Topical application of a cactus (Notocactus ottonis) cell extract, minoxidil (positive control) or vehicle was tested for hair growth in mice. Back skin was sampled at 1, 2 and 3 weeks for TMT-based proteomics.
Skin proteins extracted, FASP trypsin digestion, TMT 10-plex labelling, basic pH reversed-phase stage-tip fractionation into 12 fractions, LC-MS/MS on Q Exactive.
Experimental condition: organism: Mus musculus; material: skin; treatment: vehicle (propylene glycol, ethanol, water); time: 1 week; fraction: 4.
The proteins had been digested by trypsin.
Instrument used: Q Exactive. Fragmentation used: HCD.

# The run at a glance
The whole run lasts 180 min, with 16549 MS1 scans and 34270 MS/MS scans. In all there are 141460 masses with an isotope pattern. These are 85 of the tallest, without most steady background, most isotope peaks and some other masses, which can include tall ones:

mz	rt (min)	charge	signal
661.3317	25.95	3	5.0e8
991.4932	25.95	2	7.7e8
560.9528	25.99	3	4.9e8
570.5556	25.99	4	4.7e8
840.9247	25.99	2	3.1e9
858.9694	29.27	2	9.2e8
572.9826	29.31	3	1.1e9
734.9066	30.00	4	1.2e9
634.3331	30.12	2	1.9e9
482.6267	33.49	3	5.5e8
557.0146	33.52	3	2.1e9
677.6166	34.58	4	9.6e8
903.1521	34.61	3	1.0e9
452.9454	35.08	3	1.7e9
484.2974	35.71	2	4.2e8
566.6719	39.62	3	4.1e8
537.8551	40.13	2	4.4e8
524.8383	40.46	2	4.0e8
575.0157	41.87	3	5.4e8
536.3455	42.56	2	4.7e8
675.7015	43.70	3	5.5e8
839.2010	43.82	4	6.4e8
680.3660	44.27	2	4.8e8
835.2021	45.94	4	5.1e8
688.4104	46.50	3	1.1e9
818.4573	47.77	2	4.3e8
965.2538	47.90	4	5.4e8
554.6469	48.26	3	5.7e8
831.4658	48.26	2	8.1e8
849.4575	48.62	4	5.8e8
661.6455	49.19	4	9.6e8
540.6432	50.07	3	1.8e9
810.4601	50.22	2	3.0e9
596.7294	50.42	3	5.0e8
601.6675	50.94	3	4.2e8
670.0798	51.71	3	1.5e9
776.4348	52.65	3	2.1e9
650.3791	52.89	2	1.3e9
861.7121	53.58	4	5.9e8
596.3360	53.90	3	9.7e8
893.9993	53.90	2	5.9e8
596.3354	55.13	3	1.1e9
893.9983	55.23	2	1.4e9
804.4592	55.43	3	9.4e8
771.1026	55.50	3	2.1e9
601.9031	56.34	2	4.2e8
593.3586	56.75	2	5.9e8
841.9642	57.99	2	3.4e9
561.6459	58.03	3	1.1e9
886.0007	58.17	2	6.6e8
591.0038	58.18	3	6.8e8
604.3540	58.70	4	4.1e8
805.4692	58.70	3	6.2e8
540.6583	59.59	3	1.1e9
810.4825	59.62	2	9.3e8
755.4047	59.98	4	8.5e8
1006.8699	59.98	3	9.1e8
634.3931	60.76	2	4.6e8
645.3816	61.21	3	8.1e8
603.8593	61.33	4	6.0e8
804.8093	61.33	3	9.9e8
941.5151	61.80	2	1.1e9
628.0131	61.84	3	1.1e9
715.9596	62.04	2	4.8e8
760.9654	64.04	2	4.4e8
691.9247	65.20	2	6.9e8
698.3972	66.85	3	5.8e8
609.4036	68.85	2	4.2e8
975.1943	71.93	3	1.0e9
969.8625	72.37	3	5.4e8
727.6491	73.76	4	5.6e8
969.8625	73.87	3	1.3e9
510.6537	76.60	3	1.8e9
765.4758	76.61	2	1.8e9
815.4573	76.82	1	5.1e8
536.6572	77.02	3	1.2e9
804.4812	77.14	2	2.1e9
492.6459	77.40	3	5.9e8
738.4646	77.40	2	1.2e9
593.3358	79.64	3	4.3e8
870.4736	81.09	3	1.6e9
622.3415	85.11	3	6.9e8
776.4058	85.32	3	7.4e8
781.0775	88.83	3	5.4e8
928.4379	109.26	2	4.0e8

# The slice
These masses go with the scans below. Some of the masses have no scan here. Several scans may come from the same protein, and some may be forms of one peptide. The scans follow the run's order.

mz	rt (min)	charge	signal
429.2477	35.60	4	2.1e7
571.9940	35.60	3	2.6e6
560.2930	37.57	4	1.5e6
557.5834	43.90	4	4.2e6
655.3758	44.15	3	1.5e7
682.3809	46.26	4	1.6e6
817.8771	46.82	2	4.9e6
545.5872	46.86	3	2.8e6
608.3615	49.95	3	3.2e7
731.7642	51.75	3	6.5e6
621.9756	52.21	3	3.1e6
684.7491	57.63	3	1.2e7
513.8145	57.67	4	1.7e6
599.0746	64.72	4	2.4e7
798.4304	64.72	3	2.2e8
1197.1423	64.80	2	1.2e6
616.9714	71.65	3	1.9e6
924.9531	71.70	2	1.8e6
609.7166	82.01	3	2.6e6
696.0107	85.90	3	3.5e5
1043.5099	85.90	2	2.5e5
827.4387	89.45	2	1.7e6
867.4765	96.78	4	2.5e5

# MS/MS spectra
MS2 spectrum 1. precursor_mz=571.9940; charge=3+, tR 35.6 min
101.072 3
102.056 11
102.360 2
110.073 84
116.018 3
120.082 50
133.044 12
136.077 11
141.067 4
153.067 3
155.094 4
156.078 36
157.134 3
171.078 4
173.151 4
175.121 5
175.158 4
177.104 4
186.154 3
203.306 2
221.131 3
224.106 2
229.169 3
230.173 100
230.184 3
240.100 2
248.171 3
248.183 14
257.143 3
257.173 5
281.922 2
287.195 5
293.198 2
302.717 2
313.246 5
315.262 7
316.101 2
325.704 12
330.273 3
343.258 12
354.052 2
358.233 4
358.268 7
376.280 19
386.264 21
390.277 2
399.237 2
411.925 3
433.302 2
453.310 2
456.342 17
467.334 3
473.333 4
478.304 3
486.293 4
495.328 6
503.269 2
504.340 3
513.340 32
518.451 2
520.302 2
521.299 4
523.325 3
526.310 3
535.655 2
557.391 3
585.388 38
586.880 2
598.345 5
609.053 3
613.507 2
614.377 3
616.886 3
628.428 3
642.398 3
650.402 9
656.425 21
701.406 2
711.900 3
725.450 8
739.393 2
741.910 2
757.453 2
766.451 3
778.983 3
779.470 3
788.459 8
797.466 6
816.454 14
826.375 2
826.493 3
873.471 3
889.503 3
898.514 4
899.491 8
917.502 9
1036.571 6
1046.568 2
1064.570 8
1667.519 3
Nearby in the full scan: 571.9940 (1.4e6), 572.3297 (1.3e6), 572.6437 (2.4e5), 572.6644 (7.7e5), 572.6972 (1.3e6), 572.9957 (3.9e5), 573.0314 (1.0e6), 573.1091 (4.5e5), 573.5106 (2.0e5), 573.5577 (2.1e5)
Assignments: y1 +H 156.078, y2 +K(tmt) 513.340, y2 2+ 257.173, y3 +H 650.402, y3 2+ 325.704, y4 +F 797.466, y4 2+ 399.237, y5 +T 898.514, b1 +(tmt)-L 343.258, b2 +L 456.342, b3 +E 585.388, b4 +A 656.425, b5 +C(cam) 816.454, b6 +T 917.502, b7 +F 1064.570, y2-H2O 495.328, b6-H2O 899.491, b7-H2O 1046.568, a1 315.262, a3 557.391, a4 628.428, a5 788.459, internal-FHK(tmt) 642.398, imm. E 102.056, imm. H 110.073, imm. F 120.082, imm. C(cam) 133.044, whole tag 230.173
Plausible peptides:
#1 (tmt)-LLEAC(cam)TFHK(tmt)H (confidence 99%)

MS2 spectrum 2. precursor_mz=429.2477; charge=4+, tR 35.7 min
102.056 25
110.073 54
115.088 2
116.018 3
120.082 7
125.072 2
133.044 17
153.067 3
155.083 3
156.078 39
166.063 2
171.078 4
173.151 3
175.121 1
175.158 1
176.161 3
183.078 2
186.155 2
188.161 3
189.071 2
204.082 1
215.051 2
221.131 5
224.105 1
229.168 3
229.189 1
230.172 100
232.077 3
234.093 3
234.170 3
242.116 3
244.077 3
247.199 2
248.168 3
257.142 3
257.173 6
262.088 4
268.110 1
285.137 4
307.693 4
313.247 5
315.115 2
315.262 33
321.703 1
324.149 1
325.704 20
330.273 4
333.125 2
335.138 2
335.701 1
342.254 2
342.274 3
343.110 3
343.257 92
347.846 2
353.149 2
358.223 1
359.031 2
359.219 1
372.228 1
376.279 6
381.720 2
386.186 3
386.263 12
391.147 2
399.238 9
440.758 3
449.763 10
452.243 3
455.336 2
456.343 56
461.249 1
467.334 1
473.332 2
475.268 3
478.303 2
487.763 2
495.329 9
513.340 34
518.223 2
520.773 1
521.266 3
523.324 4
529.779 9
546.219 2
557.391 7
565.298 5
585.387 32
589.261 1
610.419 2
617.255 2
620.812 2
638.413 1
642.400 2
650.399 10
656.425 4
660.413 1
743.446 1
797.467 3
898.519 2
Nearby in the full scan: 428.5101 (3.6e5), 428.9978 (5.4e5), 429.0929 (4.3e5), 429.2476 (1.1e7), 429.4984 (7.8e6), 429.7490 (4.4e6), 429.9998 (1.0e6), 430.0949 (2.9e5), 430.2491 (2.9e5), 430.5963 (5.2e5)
Same neutral mass as scan 1, in a different charge state and at about the same time. Recurring here: that scan's y1, y2, y2 2+, y3, y3 2+, y4, y4 2+ and y5.
Assignments: y1 +H 156.078, y2 +K(tmt) 513.340, y2 2+ 257.173, y3 +H 650.399, y3 2+ 325.704, y4 +F 797.467, y4 2+ 399.238, y5 +T 898.519, y5 2+ 449.763, y6 2+ +C(cam) 529.779, y7 2+ +A 565.298, b1 +(tmt)-L 343.257, b2 +L 456.343, b3 +E 585.387, b4 +A 656.425, y2-H2O 495.329, y5-H2O 2+ 440.758, y6-H2O 2+ 520.773, y6-NH3 2+ 521.266, y8-H2O 2+ 620.812, b4-H2O 638.413, a1 315.262, a3 557.391, internal-AC(cam)-CO 204.082, internal-AC(cam) 232.077, internal-C(cam)T-CO 234.093, internal-C(cam)T-H2O 244.077, internal-FH-CO 257.142, internal-C(cam)T 262.088, internal-FH 285.137, internal-AC(cam)T-H2O 315.115, internal-AC(cam)T 333.125, internal-TFH 386.186, internal-C(cam)TFH 546.219, internal-FHK(tmt) 642.400, internal-TFHK(tmt) 743.446, imm. E 102.056, imm. H 110.073, imm. F 120.082, imm. C(cam) 133.044, whole tag 230.172
Plausible peptides:
#1 (tmt)-LLEAC(cam)TFHK(tmt)H (confidence 99%)

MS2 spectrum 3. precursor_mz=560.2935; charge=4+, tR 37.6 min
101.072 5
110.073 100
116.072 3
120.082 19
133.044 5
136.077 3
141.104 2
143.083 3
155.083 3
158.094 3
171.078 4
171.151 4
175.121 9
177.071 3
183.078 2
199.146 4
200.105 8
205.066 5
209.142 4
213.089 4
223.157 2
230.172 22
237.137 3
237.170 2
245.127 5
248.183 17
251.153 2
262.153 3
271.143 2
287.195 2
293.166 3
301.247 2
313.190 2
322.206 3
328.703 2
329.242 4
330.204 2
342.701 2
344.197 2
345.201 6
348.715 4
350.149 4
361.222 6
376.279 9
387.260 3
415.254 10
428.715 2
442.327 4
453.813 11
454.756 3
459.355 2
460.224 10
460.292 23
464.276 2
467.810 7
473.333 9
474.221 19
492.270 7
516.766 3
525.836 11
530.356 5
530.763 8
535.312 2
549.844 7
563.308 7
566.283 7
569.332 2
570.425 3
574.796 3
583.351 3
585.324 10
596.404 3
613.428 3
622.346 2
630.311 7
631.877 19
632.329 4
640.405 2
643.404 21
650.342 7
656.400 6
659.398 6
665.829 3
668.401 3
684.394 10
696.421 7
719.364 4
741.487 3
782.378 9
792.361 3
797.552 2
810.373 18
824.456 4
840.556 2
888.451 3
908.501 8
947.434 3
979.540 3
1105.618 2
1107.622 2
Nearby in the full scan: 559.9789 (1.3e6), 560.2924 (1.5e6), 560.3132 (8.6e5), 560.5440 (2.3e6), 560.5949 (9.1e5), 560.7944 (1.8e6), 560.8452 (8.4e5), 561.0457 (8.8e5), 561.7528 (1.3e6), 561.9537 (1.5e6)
Assignments: y1 +R 175.121, y2 +S 262.153, y3 +V 361.222, y4 +V 460.292, y6 +HV 696.421, y6 2+ 348.715, y8 +PN(deam) 908.501, y8 2+ 454.756, y9 +A 979.540, b1 +(tmt)-D 345.201, b2 +F 492.270, b3 +A 563.308, b4 +S 650.342, b5 +C(cam) 810.373, b6 +H 947.434, b6 2+ 474.221, b7 2+ +L 530.763, b8 2+ +A 566.283, b9 2+ +Q 630.311, b10 2+ +A 665.829, y1-NH3 158.094, y2-NH3 245.127, y3-NH3 344.197, b4-H2O 632.329, b5-H2O 792.361, a2 464.276, a3 535.312, a4 622.346, a5 782.378, internal-VV-CO 171.151, internal-VV 199.146, internal-AQ 200.105, internal-HV-CO 209.142, internal-PN(deam) 213.089, internal-HL-CO 223.157, internal-HV 237.137, internal-HL 251.153, internal-AQA 271.143, internal-LAQ 313.190, internal-PN(deam)H 350.149, imm. Q 101.072, imm. H 110.073, imm. F 120.082, imm. C(cam) 133.044, whole tag 230.172
Plausible peptides:
#1 (tmt)-DFASC(cam)HLAQAPN(deam)HVVVSR (confidence 98%)

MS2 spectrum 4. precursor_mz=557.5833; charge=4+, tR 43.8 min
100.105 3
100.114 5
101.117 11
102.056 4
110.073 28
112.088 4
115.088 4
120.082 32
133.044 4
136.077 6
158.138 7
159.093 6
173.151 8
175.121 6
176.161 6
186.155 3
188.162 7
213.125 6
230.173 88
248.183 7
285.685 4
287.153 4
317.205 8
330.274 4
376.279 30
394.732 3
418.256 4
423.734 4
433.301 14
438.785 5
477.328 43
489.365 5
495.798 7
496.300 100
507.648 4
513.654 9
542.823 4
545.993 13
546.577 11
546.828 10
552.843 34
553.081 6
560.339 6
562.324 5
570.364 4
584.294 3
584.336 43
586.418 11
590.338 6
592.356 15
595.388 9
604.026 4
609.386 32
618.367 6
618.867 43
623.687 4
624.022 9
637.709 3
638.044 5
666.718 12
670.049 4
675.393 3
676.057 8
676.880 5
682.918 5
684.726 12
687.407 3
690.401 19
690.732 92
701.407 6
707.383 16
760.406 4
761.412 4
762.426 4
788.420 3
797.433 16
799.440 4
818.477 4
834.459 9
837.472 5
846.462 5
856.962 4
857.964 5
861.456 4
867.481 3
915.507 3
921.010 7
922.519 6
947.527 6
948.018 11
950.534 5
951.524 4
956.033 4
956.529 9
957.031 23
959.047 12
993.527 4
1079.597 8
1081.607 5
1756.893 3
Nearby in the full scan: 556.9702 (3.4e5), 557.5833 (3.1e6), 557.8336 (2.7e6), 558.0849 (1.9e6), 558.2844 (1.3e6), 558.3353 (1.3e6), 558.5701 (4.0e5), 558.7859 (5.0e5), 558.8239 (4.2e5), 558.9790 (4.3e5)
Assignments: y1 +K(tmt) 376.279, y2 +T 477.328, y3 +D 592.356, y4 +D 707.383, y7 2+ +LFR 562.324, y8 2+ +L 618.867, y11 3+ +TK(tmt)D 604.026, y12 3+ +T 637.709, b1 +(tmt)-S 317.205, b2 +T 418.256, b4 2+ +TK(tmt) 438.785, b5 2+ +D 496.300, b6 2+ +L 552.843, b7 2+ +L 609.386, b8 2+ +F 682.918, b9 3+ +R 507.648, b10 2+ +D 818.477, b10 3+ 545.993, b11 3+ +D 584.336, y5-NH3 846.462, y5-NH3 2+ 423.734, y6-NH3 993.527, b11-NH3 2+ 867.481, p-H2O 4+ 553.081, internal-TTK(tmt)D 675.393, imm. R-NH3 112.088, imm. F 120.082, whole tag 230.173, y12 3+ isotope 638.044
Plausible peptides:
#1 (tmt)-STTK(tmt)DLLFRDDTK(tmt) (confidence 99%)

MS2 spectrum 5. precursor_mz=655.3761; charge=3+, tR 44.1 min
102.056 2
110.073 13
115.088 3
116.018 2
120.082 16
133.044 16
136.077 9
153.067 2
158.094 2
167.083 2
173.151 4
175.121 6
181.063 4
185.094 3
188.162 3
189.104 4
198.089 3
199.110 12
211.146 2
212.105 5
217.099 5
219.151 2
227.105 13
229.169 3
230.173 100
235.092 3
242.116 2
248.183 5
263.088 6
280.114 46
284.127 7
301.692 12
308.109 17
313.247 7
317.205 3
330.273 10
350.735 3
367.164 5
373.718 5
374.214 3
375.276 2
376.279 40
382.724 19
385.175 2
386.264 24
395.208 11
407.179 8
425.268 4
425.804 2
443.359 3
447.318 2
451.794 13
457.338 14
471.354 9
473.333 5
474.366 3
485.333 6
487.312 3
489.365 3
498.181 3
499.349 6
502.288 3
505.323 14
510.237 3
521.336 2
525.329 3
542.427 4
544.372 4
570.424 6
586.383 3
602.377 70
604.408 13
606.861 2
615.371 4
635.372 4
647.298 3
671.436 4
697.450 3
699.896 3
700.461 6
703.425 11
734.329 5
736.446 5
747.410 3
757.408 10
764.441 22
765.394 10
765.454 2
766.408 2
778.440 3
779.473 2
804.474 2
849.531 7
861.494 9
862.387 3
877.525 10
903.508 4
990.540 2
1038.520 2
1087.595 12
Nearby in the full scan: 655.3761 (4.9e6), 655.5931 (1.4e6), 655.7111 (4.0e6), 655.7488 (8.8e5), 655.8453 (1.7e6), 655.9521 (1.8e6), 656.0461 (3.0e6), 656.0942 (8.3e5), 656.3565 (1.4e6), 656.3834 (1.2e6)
Assignments: y1 +K(tmt) 376.279, y2 +E 505.323, y3 +P 602.377, y3 2+ 301.692, y4 +T 703.425, y5 +T 804.474, y6 +G 861.494, y7 +E 990.540, y8 +P 1087.595, y10 2+ +K(tmt)L 779.473, b2 +C(cam)F 308.109, b3 +V 407.179, b4 +K(tmt) 764.441, b4 2+ 382.724, b5 +L 877.525, y2-H2O 487.312, b4-NH3 747.410, b4-H2O 2+ 373.718, b4-NH3 2+ 374.214, a1 133.044, a2 280.114, a4 736.446, a5 849.531, internal-TP 199.110, internal-LP 211.146, internal-PE 227.105, internal-PEG 284.127, internal-PEGT 385.175, internal-K(tmt)L-CO 443.359, internal-VK(tmt) 457.338, internal-K(tmt)L 471.354, internal-VK(tmt)L 570.424, internal-FVK(tmt) 604.408, internal-K(tmt)LPE 697.450, imm. E 102.056, imm. F 120.082, whole tag 230.173
Plausible peptides:
#1 C(cam)FVK(tmt)LPEGTTPEK(tmt) (confidence 99%)

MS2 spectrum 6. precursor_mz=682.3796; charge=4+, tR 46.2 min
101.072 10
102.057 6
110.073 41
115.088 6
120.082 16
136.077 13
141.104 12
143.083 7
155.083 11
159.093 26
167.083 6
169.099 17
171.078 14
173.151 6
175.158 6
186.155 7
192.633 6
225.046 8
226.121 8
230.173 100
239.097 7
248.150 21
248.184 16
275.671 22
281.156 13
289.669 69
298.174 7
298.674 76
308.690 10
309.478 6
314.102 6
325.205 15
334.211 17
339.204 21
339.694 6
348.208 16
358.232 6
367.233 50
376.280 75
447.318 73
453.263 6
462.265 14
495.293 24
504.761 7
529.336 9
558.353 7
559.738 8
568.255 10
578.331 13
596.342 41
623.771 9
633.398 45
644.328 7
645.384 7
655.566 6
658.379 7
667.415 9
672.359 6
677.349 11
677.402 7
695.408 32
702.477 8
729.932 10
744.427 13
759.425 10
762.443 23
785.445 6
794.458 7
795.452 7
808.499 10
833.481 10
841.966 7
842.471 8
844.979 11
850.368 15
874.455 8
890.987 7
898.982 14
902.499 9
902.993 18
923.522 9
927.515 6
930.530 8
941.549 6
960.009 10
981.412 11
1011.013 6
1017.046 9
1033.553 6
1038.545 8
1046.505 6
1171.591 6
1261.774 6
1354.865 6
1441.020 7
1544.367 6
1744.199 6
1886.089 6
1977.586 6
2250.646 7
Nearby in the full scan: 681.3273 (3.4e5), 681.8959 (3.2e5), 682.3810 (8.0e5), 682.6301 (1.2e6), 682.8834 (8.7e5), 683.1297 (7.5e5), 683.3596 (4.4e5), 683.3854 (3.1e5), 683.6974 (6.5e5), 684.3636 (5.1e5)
Assignments: y1 +K(tmt) 376.280, y2 +A 447.318, y3 +W 633.398, y4 +E 762.443, y5 +A 833.481, y6 +P 930.530, y9 2+ +GK(tmt)N 729.932, y10 2+ +E 794.458, y11 2+ +T 844.979, y12 2+ +N(deam) 902.499, y13 2+ +D 960.009, b1 +(tmt)-H 367.233, b2 +Q 495.293, b2 2+ 248.150, b3 +T 596.342, b3 2+ 298.674, b4 +V 695.408, b4 2+ 348.208, b5 +L 808.499, b6 +D 923.522, b6 2+ 462.265, b7 +N(deam) 1038.545, b11 2+ 841.966, b12 2+ +N 898.982, y3-NH3 2+ 308.690, y4-H2O 744.427, y10-H2O 2+ 785.445, b3-H2O 578.331, b3-H2O 2+ 289.669, b4-H2O 677.402, b4-H2O 2+ 339.204, b4-NH3 2+ 339.694, b6-H2O 2+ 453.263, a4 667.415, internal-PA-CO 141.104, internal-PA 169.099, internal-GK(tmt)N 529.336, internal-TEGK(tmt) 645.384, internal-EGK(tmt)N 658.379, imm. Q 101.072, imm. E 102.057, imm. H 110.073, imm. W 159.093, whole tag 230.173, b11 2+ isotope 842.471
Plausible peptides:
#1 (tmt)-HQTVLDN(deam)TEGK(tmt)NPAEWAK(tmt) (confidence 99%)

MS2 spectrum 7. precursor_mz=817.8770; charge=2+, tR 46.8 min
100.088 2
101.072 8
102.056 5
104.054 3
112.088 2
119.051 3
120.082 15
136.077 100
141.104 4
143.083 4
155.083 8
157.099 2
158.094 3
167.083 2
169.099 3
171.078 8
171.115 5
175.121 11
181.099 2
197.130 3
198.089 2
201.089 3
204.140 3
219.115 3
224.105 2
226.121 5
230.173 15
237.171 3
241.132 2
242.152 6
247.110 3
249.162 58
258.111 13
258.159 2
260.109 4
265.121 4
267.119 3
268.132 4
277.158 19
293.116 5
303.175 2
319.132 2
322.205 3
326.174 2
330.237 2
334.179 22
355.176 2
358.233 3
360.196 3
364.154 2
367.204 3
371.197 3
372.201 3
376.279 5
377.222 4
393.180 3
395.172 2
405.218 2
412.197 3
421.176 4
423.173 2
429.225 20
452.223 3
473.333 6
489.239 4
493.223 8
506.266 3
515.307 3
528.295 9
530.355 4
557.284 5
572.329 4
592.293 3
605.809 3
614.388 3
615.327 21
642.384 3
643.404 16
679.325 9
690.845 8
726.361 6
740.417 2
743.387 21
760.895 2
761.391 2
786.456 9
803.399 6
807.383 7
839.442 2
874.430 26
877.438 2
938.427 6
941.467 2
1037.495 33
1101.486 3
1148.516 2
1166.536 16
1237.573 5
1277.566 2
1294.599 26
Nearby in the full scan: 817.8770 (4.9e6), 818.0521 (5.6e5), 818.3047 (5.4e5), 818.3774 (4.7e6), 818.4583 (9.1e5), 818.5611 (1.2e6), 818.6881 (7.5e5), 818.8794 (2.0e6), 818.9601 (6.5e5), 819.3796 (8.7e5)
Assignments: y1 +R 175.121, y4 +GNM(ox) 493.223, y5 +V 592.293, y6 +S 679.325, y7 +Q 807.383, y8 +M 938.427, y9 +Y 1101.486, b2 +YL 277.158, b3 +G 334.179, b4 +A 405.218, y1-NH3 158.094, y2-CH4SO 258.159, y3-CH4SO 372.201, y4-CH4SO 429.225, y5-CH4SO 528.295, y6-CH4SO 615.327, y7-CH4SO 743.387, y8-CH4SO 874.430, y9-CH4SO 1037.495, y10-CH4SO 1166.536, y11-CH4SO 1237.573, y12-CH4SO 1294.599, a2 249.162, a4 377.222, internal-LGA 242.152, internal-GAE 258.111, internal-AEY 364.154, internal-LGAE 371.197, internal-GAEY 421.176, internal-YMQ 423.173, imm. Q 101.072, imm. E 102.056, imm. M 104.054, imm. R-NH3 112.088, imm. Y 136.077
Plausible peptides:
#1 YLGAEYMQSVGNM(ox)R (confidence 99%)

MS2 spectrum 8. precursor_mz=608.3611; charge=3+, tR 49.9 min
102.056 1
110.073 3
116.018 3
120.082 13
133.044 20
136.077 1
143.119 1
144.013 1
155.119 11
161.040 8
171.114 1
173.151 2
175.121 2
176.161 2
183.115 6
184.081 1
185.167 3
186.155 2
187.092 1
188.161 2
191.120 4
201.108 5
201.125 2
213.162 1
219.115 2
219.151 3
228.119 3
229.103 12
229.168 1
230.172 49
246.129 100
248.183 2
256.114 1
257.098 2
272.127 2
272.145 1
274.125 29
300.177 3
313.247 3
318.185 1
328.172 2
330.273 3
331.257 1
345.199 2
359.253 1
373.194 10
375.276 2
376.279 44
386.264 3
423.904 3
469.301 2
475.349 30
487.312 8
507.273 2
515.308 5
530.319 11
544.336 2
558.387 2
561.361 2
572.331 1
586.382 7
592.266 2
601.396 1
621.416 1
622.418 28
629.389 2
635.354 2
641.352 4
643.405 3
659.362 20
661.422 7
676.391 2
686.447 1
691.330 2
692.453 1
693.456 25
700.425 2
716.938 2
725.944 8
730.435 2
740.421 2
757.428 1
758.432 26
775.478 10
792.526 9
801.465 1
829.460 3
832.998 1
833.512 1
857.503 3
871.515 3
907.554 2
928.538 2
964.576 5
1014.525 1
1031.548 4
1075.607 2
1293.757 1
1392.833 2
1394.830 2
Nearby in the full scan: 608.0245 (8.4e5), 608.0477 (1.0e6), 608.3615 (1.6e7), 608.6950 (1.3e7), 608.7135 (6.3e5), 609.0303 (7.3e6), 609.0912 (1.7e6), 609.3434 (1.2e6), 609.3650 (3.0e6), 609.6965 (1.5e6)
Assignments: y1 +K(tmt) 376.279, y2 +V 475.349, y3 +F 622.418, y4 +A 693.456, y5 +V 792.526, y6 +D 907.554, y7 +G 964.576, y8 2+ +K(tmt) 661.422, y9 2+ +E 725.944, y10 2+ +V 775.478, b2 +C(cam)L 274.125, b3 +V 373.194, b7 1031.548, y1-NH3 359.253, y9-H2O 2+ 716.938, b2-H2O 256.114, b7-NH3 1014.525, b7-H2O 2+ 507.273, a1 133.044, a2 246.129, a3 345.199, internal-VA-CO 143.119, internal-VA 171.114, internal-LV-CO 185.167, internal-AF-CO 191.120, internal-LV 213.162, internal-AF 219.115, internal-GDV 272.127, internal-VAF 318.185, internal-EK(tmt)-H2O 469.301, internal-EK(tmt) 487.312, internal-K(tmt)GD 530.319, internal-EK(tmt)G 544.336, internal-VEK(tmt) 586.382, internal-K(tmt)GDV 629.389, internal-VEK(tmt)G 643.405, internal-EK(tmt)GD 659.362, imm. E 102.056, imm. F 120.082, whole tag 230.172
Plausible peptides:
#1 C(cam)LVEK(tmt)GDVAFVK(tmt) (confidence 99%)

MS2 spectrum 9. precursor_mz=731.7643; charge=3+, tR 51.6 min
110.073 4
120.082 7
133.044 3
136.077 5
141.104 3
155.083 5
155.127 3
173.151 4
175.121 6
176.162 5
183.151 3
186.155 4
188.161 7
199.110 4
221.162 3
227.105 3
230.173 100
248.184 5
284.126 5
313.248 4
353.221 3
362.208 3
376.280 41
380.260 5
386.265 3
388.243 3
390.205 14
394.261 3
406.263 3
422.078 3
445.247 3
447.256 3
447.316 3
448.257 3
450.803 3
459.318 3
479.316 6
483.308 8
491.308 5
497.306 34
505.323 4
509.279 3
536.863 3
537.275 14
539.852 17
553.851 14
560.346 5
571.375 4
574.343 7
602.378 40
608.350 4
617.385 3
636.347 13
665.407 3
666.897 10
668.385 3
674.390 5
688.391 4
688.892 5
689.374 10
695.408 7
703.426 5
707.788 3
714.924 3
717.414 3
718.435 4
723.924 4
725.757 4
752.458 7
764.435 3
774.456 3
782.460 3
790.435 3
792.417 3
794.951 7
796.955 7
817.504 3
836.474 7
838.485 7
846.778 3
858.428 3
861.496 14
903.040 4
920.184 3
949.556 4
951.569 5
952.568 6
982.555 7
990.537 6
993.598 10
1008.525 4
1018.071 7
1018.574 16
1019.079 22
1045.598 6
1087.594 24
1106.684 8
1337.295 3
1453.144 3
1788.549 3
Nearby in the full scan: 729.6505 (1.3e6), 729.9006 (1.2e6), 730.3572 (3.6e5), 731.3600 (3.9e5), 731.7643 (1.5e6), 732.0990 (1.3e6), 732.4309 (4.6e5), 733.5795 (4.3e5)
Relative to scan 5, this peptide measures about 229.16 Da heavier. The peaks in common include scan 5's y1, y2, y3, y4, y6, y7 and y8. Shifted by that mass, divided by the ion's charge: that scan's b2 to 537.275, b3 to 636.347, b4 to 993.598, b4 2+ to 497.306, b5 to 1106.684.
Assignments: y1 +K(tmt) 376.280, y2 +E 505.323, y3 +P 602.378, y4 +T 703.426, y6 +GT 861.496, y7 +E 990.537, y8 +P 1087.594, b1 +(tmt)-C(cam) 390.205, b2 +F 537.275, b3 +V 636.347, b4 +K(tmt) 993.598, b4 2+ 497.306, b5 +L 1106.684, b5 2+ 553.851, b7 2+ +PE 666.897, b8 2+ +G 695.408, b11-NH3 2+ 836.474, a1 362.208, a2 509.279, a3 608.350, p-H2O 3+ 725.757, internal-PEG 284.126, imm. F 120.082, imm. C(cam) 133.044, whole tag 230.173
Plausible peptides:
#1 (tmt)-C(cam)FVK(tmt)LPEGTTPEK(tmt) (confidence 99%)
Apparently also in the isolation window: (tmt)-GLSSDTK(tmt)PMVNLDK(tmt), charge 3, m/z 731.43; its peaks: y2 491.308, b4 574.343, b5 689.374, y4 718.435, y5 817.504, y7 1045.598

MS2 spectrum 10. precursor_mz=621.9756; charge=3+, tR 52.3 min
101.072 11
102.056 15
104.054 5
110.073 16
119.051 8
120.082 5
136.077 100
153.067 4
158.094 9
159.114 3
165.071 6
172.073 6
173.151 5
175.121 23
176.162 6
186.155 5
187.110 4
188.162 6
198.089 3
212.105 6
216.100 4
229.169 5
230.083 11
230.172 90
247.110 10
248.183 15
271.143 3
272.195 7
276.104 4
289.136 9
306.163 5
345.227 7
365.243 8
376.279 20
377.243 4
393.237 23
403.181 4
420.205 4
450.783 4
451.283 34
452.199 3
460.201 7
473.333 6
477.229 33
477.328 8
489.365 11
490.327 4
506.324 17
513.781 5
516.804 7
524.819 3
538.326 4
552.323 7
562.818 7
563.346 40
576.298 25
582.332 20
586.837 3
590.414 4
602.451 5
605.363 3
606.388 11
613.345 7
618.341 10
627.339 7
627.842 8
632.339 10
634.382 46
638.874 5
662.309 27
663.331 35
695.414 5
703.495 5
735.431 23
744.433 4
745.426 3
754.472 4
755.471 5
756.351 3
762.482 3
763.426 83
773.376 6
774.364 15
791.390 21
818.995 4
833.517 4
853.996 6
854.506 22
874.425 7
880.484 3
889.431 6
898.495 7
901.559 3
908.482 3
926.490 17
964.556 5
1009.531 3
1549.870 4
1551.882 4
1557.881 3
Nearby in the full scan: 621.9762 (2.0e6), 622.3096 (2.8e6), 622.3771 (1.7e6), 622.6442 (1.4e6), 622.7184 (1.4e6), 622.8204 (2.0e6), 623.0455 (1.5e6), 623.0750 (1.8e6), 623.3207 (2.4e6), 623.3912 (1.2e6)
Relative to scan 7, the neutral mass is about 229.17 Da heavier. The peaks in common include that scan's y1. Shifted by that mass: that scan's b2 to 506.324, b3 to 563.346, b4 to 634.382.
Assignments: y1 +R 175.121, y2 +M 306.163, y3 +N 420.205, y4 +G 477.229, y5 +V 576.298, y6 +S 663.331, y7 +Q 791.390, b1 +(tmt)-Y 393.237, b2 +L 506.324, b3 +G 563.346, b4 +A 634.382, b5 +E 763.426, b6 +Y 926.490, y1-NH3 158.094, y2-NH3 289.136, y3-NH3 403.181, y4-NH3 460.201, y7-H2O 773.376, y7-NH3 774.364, y8-CH4SO 874.425, b6-H2O 908.482, b7-CH4SO 1009.531, a1 365.243, a4 606.388, a5 735.431, a6 898.495, internal-SV-CO 159.114, internal-GN 172.073, internal-SV 187.110, internal-QS-H2O 198.089, internal-QS 216.100, internal-VGN 271.143, internal-M(ox)Q 276.104, imm. Q 101.072, imm. E 102.056, imm. M 104.054, imm. Y 136.077, whole tag 230.172
Plausible peptides:
#1 (tmt)-YLGAEYM(ox)QSVGNMR (confidence 99%)
Apparently also in the isolation window: (tmt)-AK(tmt)QDMAC(cam)LLK(tmt), charge 3, m/z 622.38; its peaks: y1 376.279, y2 489.365, y3 602.451, y4 762.482, y5 833.517, b4 901.559, y6 964.556

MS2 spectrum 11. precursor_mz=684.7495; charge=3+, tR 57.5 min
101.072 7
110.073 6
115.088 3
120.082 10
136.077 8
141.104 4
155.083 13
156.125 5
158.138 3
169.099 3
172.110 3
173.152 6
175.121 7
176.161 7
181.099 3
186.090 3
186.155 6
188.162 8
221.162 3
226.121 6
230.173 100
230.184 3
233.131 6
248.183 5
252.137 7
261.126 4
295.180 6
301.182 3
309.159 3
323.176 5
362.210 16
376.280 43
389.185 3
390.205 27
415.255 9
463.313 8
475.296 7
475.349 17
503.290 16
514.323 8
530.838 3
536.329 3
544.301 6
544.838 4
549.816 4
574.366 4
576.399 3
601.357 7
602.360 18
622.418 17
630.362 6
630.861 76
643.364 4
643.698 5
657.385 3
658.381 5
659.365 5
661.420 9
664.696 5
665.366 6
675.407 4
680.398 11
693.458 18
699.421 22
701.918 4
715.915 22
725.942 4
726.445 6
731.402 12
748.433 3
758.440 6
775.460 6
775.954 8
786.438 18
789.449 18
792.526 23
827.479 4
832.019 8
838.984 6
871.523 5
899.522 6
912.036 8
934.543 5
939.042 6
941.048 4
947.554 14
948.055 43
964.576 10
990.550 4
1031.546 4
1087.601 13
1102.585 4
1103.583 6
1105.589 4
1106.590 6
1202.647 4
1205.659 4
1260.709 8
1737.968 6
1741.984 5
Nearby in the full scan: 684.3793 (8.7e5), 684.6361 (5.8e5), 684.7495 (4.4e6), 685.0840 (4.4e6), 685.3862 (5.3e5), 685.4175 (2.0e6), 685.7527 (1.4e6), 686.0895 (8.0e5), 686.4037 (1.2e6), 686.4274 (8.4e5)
Relative to scan 8, the neutral mass is about 229.17 Da heavier. Recurring here: scan 8's y1, y2, y3, y4, y5, y7, y8 2+ and y9 2+. Moved by the same mass: that scan's b2 to 503.290, b3 to 602.360, b7 to 1260.709.
Assignments: y1 +K(tmt) 376.280, y2 +V 475.349, y3 +F 622.418, y4 +A 693.458, y5 +V 792.526, y7 +GD 964.576, y8 2+ +K(tmt) 661.420, y9 2+ +E 725.942, y11 2+ +LV 832.019, b1 +(tmt)-C(cam) 390.205, b2 +L 503.290, b3 +V 602.360, b4 +E 731.402, b5 2+ +K(tmt) 544.838, b7 +GD 1260.709, b7 2+ 630.861, b8 2+ +V 680.398, b9 2+ +A 715.915, b10 2+ +F 789.449, b11 2+ +V 838.984, y7-NH3 947.554, a1 362.210, a2 475.296, a3 574.366, internal-EK(tmt)GD 659.365, imm. F 120.082, whole tag 230.173, y9 2+ isotope 726.445
Plausible peptides:
#1 (tmt)-C(cam)LVEK(tmt)GDVAFVK(tmt) (confidence 99%)

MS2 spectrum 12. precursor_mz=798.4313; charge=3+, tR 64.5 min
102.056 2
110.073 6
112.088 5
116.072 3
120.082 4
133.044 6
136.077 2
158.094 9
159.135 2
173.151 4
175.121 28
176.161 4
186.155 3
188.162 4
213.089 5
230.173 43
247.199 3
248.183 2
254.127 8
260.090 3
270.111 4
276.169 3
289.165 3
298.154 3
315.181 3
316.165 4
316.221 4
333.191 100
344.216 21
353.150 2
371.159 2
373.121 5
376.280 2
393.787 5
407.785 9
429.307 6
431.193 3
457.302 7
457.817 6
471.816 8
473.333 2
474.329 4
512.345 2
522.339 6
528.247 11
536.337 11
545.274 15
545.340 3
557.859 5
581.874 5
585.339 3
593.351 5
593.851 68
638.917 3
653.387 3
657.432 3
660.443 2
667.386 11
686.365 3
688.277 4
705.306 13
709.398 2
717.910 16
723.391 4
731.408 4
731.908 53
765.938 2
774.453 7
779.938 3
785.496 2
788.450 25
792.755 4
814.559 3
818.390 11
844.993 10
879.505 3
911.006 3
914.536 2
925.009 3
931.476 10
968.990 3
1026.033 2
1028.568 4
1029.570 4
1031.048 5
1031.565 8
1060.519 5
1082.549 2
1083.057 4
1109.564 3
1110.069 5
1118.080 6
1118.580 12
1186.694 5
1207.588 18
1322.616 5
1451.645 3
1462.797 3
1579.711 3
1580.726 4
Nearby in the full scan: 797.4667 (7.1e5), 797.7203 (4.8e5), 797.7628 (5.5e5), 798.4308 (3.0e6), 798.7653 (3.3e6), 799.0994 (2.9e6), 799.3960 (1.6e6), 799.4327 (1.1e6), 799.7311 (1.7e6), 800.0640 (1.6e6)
Assignments: y1 +R 175.121, y2 +T 276.169, y3 +G 333.191, y5 +PD 545.274, y6 +C(cam) 705.306, y7 +L 818.390, y8 +L 931.476, y9 +E 1060.519, y10 +F 1207.588, y11 +D 1322.616, y13 +QE 1579.711, y14 2+ +K(tmt) 968.990, b1 +(tmt)-N 344.216, b2 +L 457.302, b3 +K(tmt) 814.559, b3 2+ 407.785, b4 2+ +Q 471.816, b5 2+ +E 536.337, b6 +D 1186.694, b6 2+ 593.851, b7 2+ +F 667.386, b8 +E 1462.797, b8 2+ 731.908, b9 2+ +L 788.450, b10 2+ +L 844.993, b11 2+ +C(cam) 925.009, b13 2+ +PD 1031.048, y1-NH3 158.094, y3-H2O 315.181, y3-NH3 316.165, y4-NH3 431.193, y5-NH3 528.247, y6-NH3 688.277, b6-NH3 2+ 585.339, b8-NH3 2+ 723.391, b9-NH3 2+ 779.938, a1 316.221, a2 429.307, p-NH3 3+ 792.755, internal-PD 213.089, internal-PDG 270.111, internal-PDGT 371.159, internal-C(cam)PD 373.121, imm. E 102.056, imm. R-NH3 112.088, imm. F 120.082, imm. C(cam) 133.044, whole tag 230.173, y13 isotope 1580.726
Plausible peptides:
#1 (tmt)-NLK(tmt)QEDFELLC(cam)PDGTR (confidence 99%)

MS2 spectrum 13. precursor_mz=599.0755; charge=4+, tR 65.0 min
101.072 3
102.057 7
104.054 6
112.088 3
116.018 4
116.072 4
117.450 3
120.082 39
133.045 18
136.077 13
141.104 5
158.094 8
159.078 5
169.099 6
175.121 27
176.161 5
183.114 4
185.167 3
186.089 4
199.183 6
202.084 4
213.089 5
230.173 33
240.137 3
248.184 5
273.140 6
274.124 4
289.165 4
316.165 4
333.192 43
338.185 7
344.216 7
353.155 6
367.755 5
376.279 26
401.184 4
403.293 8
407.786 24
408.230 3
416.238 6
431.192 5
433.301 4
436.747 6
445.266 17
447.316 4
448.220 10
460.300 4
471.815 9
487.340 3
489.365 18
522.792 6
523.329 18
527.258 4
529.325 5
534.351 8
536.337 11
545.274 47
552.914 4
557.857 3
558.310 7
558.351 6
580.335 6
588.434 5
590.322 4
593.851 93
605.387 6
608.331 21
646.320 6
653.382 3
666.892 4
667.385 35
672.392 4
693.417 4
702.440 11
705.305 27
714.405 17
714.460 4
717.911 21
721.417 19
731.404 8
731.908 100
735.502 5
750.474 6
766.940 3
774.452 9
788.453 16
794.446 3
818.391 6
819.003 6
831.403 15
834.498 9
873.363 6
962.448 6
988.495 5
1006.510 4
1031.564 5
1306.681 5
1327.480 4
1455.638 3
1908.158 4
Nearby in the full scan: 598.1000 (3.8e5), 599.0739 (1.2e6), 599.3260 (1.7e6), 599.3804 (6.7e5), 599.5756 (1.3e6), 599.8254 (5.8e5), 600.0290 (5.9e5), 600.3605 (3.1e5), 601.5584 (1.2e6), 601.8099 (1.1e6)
Same neutral mass as scan 12, in a different charge state. Recurring here: that scan's b7 2+, b8 2+, b9 2+, y1, y3, y5, y6 and y7.
Assignments: y1 +R 175.121, y3 +GT 333.192, y4 +D 448.220, y5 +P 545.274, y5 2+ 273.140, y6 +C(cam) 705.305, y6 2+ 353.155, y7 +L 818.391, b1 +(tmt)-N 344.216, b3 2+ +LK(tmt) 407.786, b4 2+ +Q 471.815, b5 2+ +E 536.337, b6 2+ +D 593.851, b7 2+ +F 667.385, b8 2+ +E 731.908, b9 2+ +L 788.453, y1-NH3 158.094, y3-NH3 316.165, y4-NH3 431.192, y5-H2O 527.258, y7-NH3 2+ 401.184, internal-GT 159.078, internal-PD 213.089, internal-LC(cam) 274.124, imm. Q 101.072, imm. E 102.057, imm. R-NH3 112.088, imm. F 120.082, imm. C(cam) 133.045, whole tag 230.173
Plausible peptides:
#1 (tmt)-NLK(tmt)QEDFELLC(cam)PDGTR (confidence 99%)

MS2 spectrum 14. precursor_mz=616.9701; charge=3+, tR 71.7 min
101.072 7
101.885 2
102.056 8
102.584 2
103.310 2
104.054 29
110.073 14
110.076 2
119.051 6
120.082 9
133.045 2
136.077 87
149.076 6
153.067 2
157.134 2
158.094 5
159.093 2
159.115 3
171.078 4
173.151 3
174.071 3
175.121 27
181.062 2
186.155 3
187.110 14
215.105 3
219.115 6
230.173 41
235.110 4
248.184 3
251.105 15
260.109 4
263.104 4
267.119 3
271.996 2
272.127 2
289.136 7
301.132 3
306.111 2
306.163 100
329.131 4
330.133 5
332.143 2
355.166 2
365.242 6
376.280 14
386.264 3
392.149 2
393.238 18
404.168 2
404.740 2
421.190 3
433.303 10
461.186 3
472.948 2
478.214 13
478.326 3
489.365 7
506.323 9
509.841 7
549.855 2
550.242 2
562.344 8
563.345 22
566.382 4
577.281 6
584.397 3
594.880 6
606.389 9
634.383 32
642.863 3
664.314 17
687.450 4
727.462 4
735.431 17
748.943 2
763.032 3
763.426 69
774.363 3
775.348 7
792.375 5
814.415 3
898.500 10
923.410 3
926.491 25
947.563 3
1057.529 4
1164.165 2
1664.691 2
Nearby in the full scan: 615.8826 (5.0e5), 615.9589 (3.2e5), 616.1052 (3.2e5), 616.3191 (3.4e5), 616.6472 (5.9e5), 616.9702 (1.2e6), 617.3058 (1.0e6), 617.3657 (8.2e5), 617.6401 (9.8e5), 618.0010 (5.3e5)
Against scan 10, the neutral mass is about 15.02 Da lighter. The peaks in common include scan 10's b1, b2, b3, b4, b5, b6, y1 and y2.
Assignments: y1 +R 175.121, y2 +M 306.163, y3 +N(deam) 421.190, y4 +G 478.214, y5 +V 577.281, y6 +S 664.314, y7 +Q 792.375, y8 +M 923.410, b1 +(tmt)-Y 393.238, b2 +L 506.323, b3 +G 563.345, b4 +A 634.383, b5 +E 763.426, b6 +Y 926.491, b7 +M 1057.529, y1-NH3 158.094, y2-NH3 289.136, y3-NH3 404.168, y4-NH3 461.186, y7-H2O 774.363, y7-NH3 775.348, a1 365.242, a2 478.326, a4 606.389, a5 735.431, a6 898.500, internal-SV-CO 159.115, internal-SV 187.110, internal-MQ 260.109, internal-VGN(deam) 272.127, imm. Q 101.072, imm. E 102.056, imm. M 104.054, imm. Y 136.077, whole tag 230.173
Plausible peptides:
#1 (tmt)-YLGAEYMQSVGN(deam)MR (confidence 99%)

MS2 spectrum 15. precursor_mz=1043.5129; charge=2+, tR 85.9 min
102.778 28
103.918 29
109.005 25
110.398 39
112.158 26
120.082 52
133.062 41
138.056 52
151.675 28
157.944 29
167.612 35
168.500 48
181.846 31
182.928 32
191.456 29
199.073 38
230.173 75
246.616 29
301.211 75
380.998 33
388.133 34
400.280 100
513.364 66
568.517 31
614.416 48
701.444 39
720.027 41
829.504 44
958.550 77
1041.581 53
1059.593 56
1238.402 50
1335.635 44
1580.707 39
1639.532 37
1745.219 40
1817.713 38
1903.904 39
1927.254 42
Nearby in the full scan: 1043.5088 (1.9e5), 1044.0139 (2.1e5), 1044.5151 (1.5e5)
Assignments: y1 +N 133.062, b1 +(tmt)-A 301.211, b2 +V 400.280, b3 +L 513.364, b4 +T 614.416, b5 +S 701.444, b6 +Q 829.504, b7 +E 958.550, b8 +T 1059.593, b8-H2O 1041.581, imm. F 120.082, whole tag 230.173
Plausible peptides:
#1 (tmt)-AVLTSQETLFGGSDC(cam)TGN (confidence 99%)

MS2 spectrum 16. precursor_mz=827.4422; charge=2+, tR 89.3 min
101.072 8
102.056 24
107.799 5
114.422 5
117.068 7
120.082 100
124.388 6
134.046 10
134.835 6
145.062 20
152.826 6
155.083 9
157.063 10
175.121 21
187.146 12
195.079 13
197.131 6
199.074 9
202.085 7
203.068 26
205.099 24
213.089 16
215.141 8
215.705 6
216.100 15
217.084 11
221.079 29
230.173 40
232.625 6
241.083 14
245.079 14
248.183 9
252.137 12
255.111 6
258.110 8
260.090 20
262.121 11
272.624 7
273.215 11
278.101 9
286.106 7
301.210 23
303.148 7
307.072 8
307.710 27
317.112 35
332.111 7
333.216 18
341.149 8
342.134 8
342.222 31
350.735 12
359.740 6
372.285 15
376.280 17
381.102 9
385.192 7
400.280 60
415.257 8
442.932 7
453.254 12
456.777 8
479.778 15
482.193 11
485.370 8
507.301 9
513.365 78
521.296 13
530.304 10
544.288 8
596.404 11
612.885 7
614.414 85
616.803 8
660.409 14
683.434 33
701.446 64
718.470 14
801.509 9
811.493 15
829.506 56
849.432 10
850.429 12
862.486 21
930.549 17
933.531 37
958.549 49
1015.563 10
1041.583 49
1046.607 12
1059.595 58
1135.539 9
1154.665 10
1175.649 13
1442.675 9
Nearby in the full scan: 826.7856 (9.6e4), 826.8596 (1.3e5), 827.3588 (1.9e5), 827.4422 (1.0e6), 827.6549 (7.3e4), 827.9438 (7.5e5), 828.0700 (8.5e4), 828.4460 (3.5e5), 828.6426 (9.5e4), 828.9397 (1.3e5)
Relative to scan 15, this peptide measures about 432.14 Da lighter. Shared peaks include scan 15's b1, b2, b3, b4, b5, b6, b7 and b8.
Assignments: y1 +D 134.046, y2 +S 221.079, y3 +G 278.101, y5 +FG 482.193, b1 +(tmt)-A 301.210, b2 +V 400.280, b3 +L 513.365, b4 +T 614.414, b5 +S 701.446, b6 +Q 829.506, b7 +E 958.549, b8 +T 1059.595, y2-H2O 203.068, y3-H2O 260.090, y4-H2O 317.112, b4-H2O 596.404, b5-H2O 683.434, b6-H2O 811.493, b8-H2O 1041.583, b9-H2O 1154.665, a1 273.215, a2 372.285, a3 485.370, a6 801.509, a7 930.549, internal-GS-CO 117.068, internal-GS 145.062, internal-LT-CO 187.146, internal-LT-H2O 197.131, internal-GGS 202.085, internal-FG 205.099, internal-LT 215.141, internal-SQ 216.100, internal-QE 258.110, internal-FGG 262.121, imm. Q 101.072, imm. E 102.056, imm. F 120.082, whole tag 230.173
Plausible peptides:
#1 (tmt)-AVLTSQETLFGGSD (confidence 99%)

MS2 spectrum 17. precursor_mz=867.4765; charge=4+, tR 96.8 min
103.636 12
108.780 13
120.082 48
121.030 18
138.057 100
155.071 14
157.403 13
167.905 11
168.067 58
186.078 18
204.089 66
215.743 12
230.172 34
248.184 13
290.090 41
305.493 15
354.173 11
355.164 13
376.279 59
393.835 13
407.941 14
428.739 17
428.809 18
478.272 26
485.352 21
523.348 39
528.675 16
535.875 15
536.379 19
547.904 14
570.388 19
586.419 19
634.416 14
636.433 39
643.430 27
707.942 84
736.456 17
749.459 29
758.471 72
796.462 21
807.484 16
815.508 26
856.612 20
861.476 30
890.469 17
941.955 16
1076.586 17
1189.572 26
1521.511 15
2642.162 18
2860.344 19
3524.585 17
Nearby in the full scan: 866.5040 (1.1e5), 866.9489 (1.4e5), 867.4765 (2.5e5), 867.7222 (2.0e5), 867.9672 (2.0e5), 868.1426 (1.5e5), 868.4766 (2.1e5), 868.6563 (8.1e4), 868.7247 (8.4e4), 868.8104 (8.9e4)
Assignments: y1 +K(tmt) 376.279, y2 +F 523.348, y3 +L 636.433, y4 +C(cam) 796.462, b4 856.612, b4 2+ 428.809, b5 2+ +L 485.352, b6 2+ +T 535.875, b8 2+ +SQ 643.430, b9 2+ +E 707.942, b10 2+ +T 758.471, b7-H2O 2+ 570.388, b8-H2O 2+ 634.416, b10-H2O 2+ 749.459, imm. F 120.082, whole tag 230.172, b6 2+ isotope 536.379
Plausible peptides:
#1 (tmt)-VK(tmt)AVLTSQETLFGGSDC(cam)TGNFC(cam)LFK(tmt) (confidence 90%)

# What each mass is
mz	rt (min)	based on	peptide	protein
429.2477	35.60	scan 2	(tmt)-LLEAC(cam)TFHK(tmt)H	Tf
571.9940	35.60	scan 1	(tmt)-LLEAC(cam)TFHK(tmt)H	Tf
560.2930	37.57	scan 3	(tmt)-DFASC(cam)HLAQAPN(deam)HVVVSR	Tf
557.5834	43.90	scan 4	(tmt)-STTK(tmt)DLLFRDDTK(tmt)	Tf
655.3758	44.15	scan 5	C(cam)FVK(tmt)LPEGTTPEK(tmt)	Tf
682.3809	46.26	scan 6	(tmt)-HQTVLDN(deam)TEGK(tmt)NPAEWAK(tmt)	Tf
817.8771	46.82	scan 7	YLGAEYMQSVGNM(ox)R	Tf
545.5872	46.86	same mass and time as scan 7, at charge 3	YLGAEYMQSVGNM(ox)R	Tf
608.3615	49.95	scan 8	C(cam)LVEK(tmt)GDVAFVK(tmt)	Tf
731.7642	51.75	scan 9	(tmt)-C(cam)FVK(tmt)LPEGTTPEK(tmt)	Tf
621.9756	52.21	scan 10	(tmt)-YLGAEYM(ox)QSVGNMR	Tf
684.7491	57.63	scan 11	(tmt)-C(cam)LVEK(tmt)GDVAFVK(tmt)	Tf
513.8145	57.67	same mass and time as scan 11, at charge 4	(tmt)-C(cam)LVEK(tmt)GDVAFVK(tmt)	Tf
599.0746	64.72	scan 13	(tmt)-NLK(tmt)QEDFELLC(cam)PDGTR	Tf
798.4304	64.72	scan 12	(tmt)-NLK(tmt)QEDFELLC(cam)PDGTR	Tf
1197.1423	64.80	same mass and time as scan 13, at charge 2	(tmt)-NLK(tmt)QEDFELLC(cam)PDGTR	Tf
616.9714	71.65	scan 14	(tmt)-YLGAEYMQSVGN(deam)MR	Tf
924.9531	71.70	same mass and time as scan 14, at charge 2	(tmt)-YLGAEYMQSVGN(deam)MR	Tf
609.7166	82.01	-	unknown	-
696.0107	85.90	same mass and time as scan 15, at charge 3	(tmt)-AVLTSQETLFGGSDC(cam)TGN	Tf
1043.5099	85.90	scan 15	(tmt)-AVLTSQETLFGGSDC(cam)TGN	Tf
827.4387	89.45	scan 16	(tmt)-AVLTSQETLFGGSD	Tf
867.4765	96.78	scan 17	(tmt)-VK(tmt)AVLTSQETLFGGSDC(cam)TGNFC(cam)LFK(tmt)	Tf

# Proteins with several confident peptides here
- Scans 1, 2, 3, 4, 5, 6, 7, 8, 9, 10, 11, 12, 13, 14, 15, 16 and 17: 11 peptides of Serotransferrin (Tf, Q921I1, Mus musculus). These scans cover residues 543-588, 593-610, 617-681 and 688-697 of its 697 residues.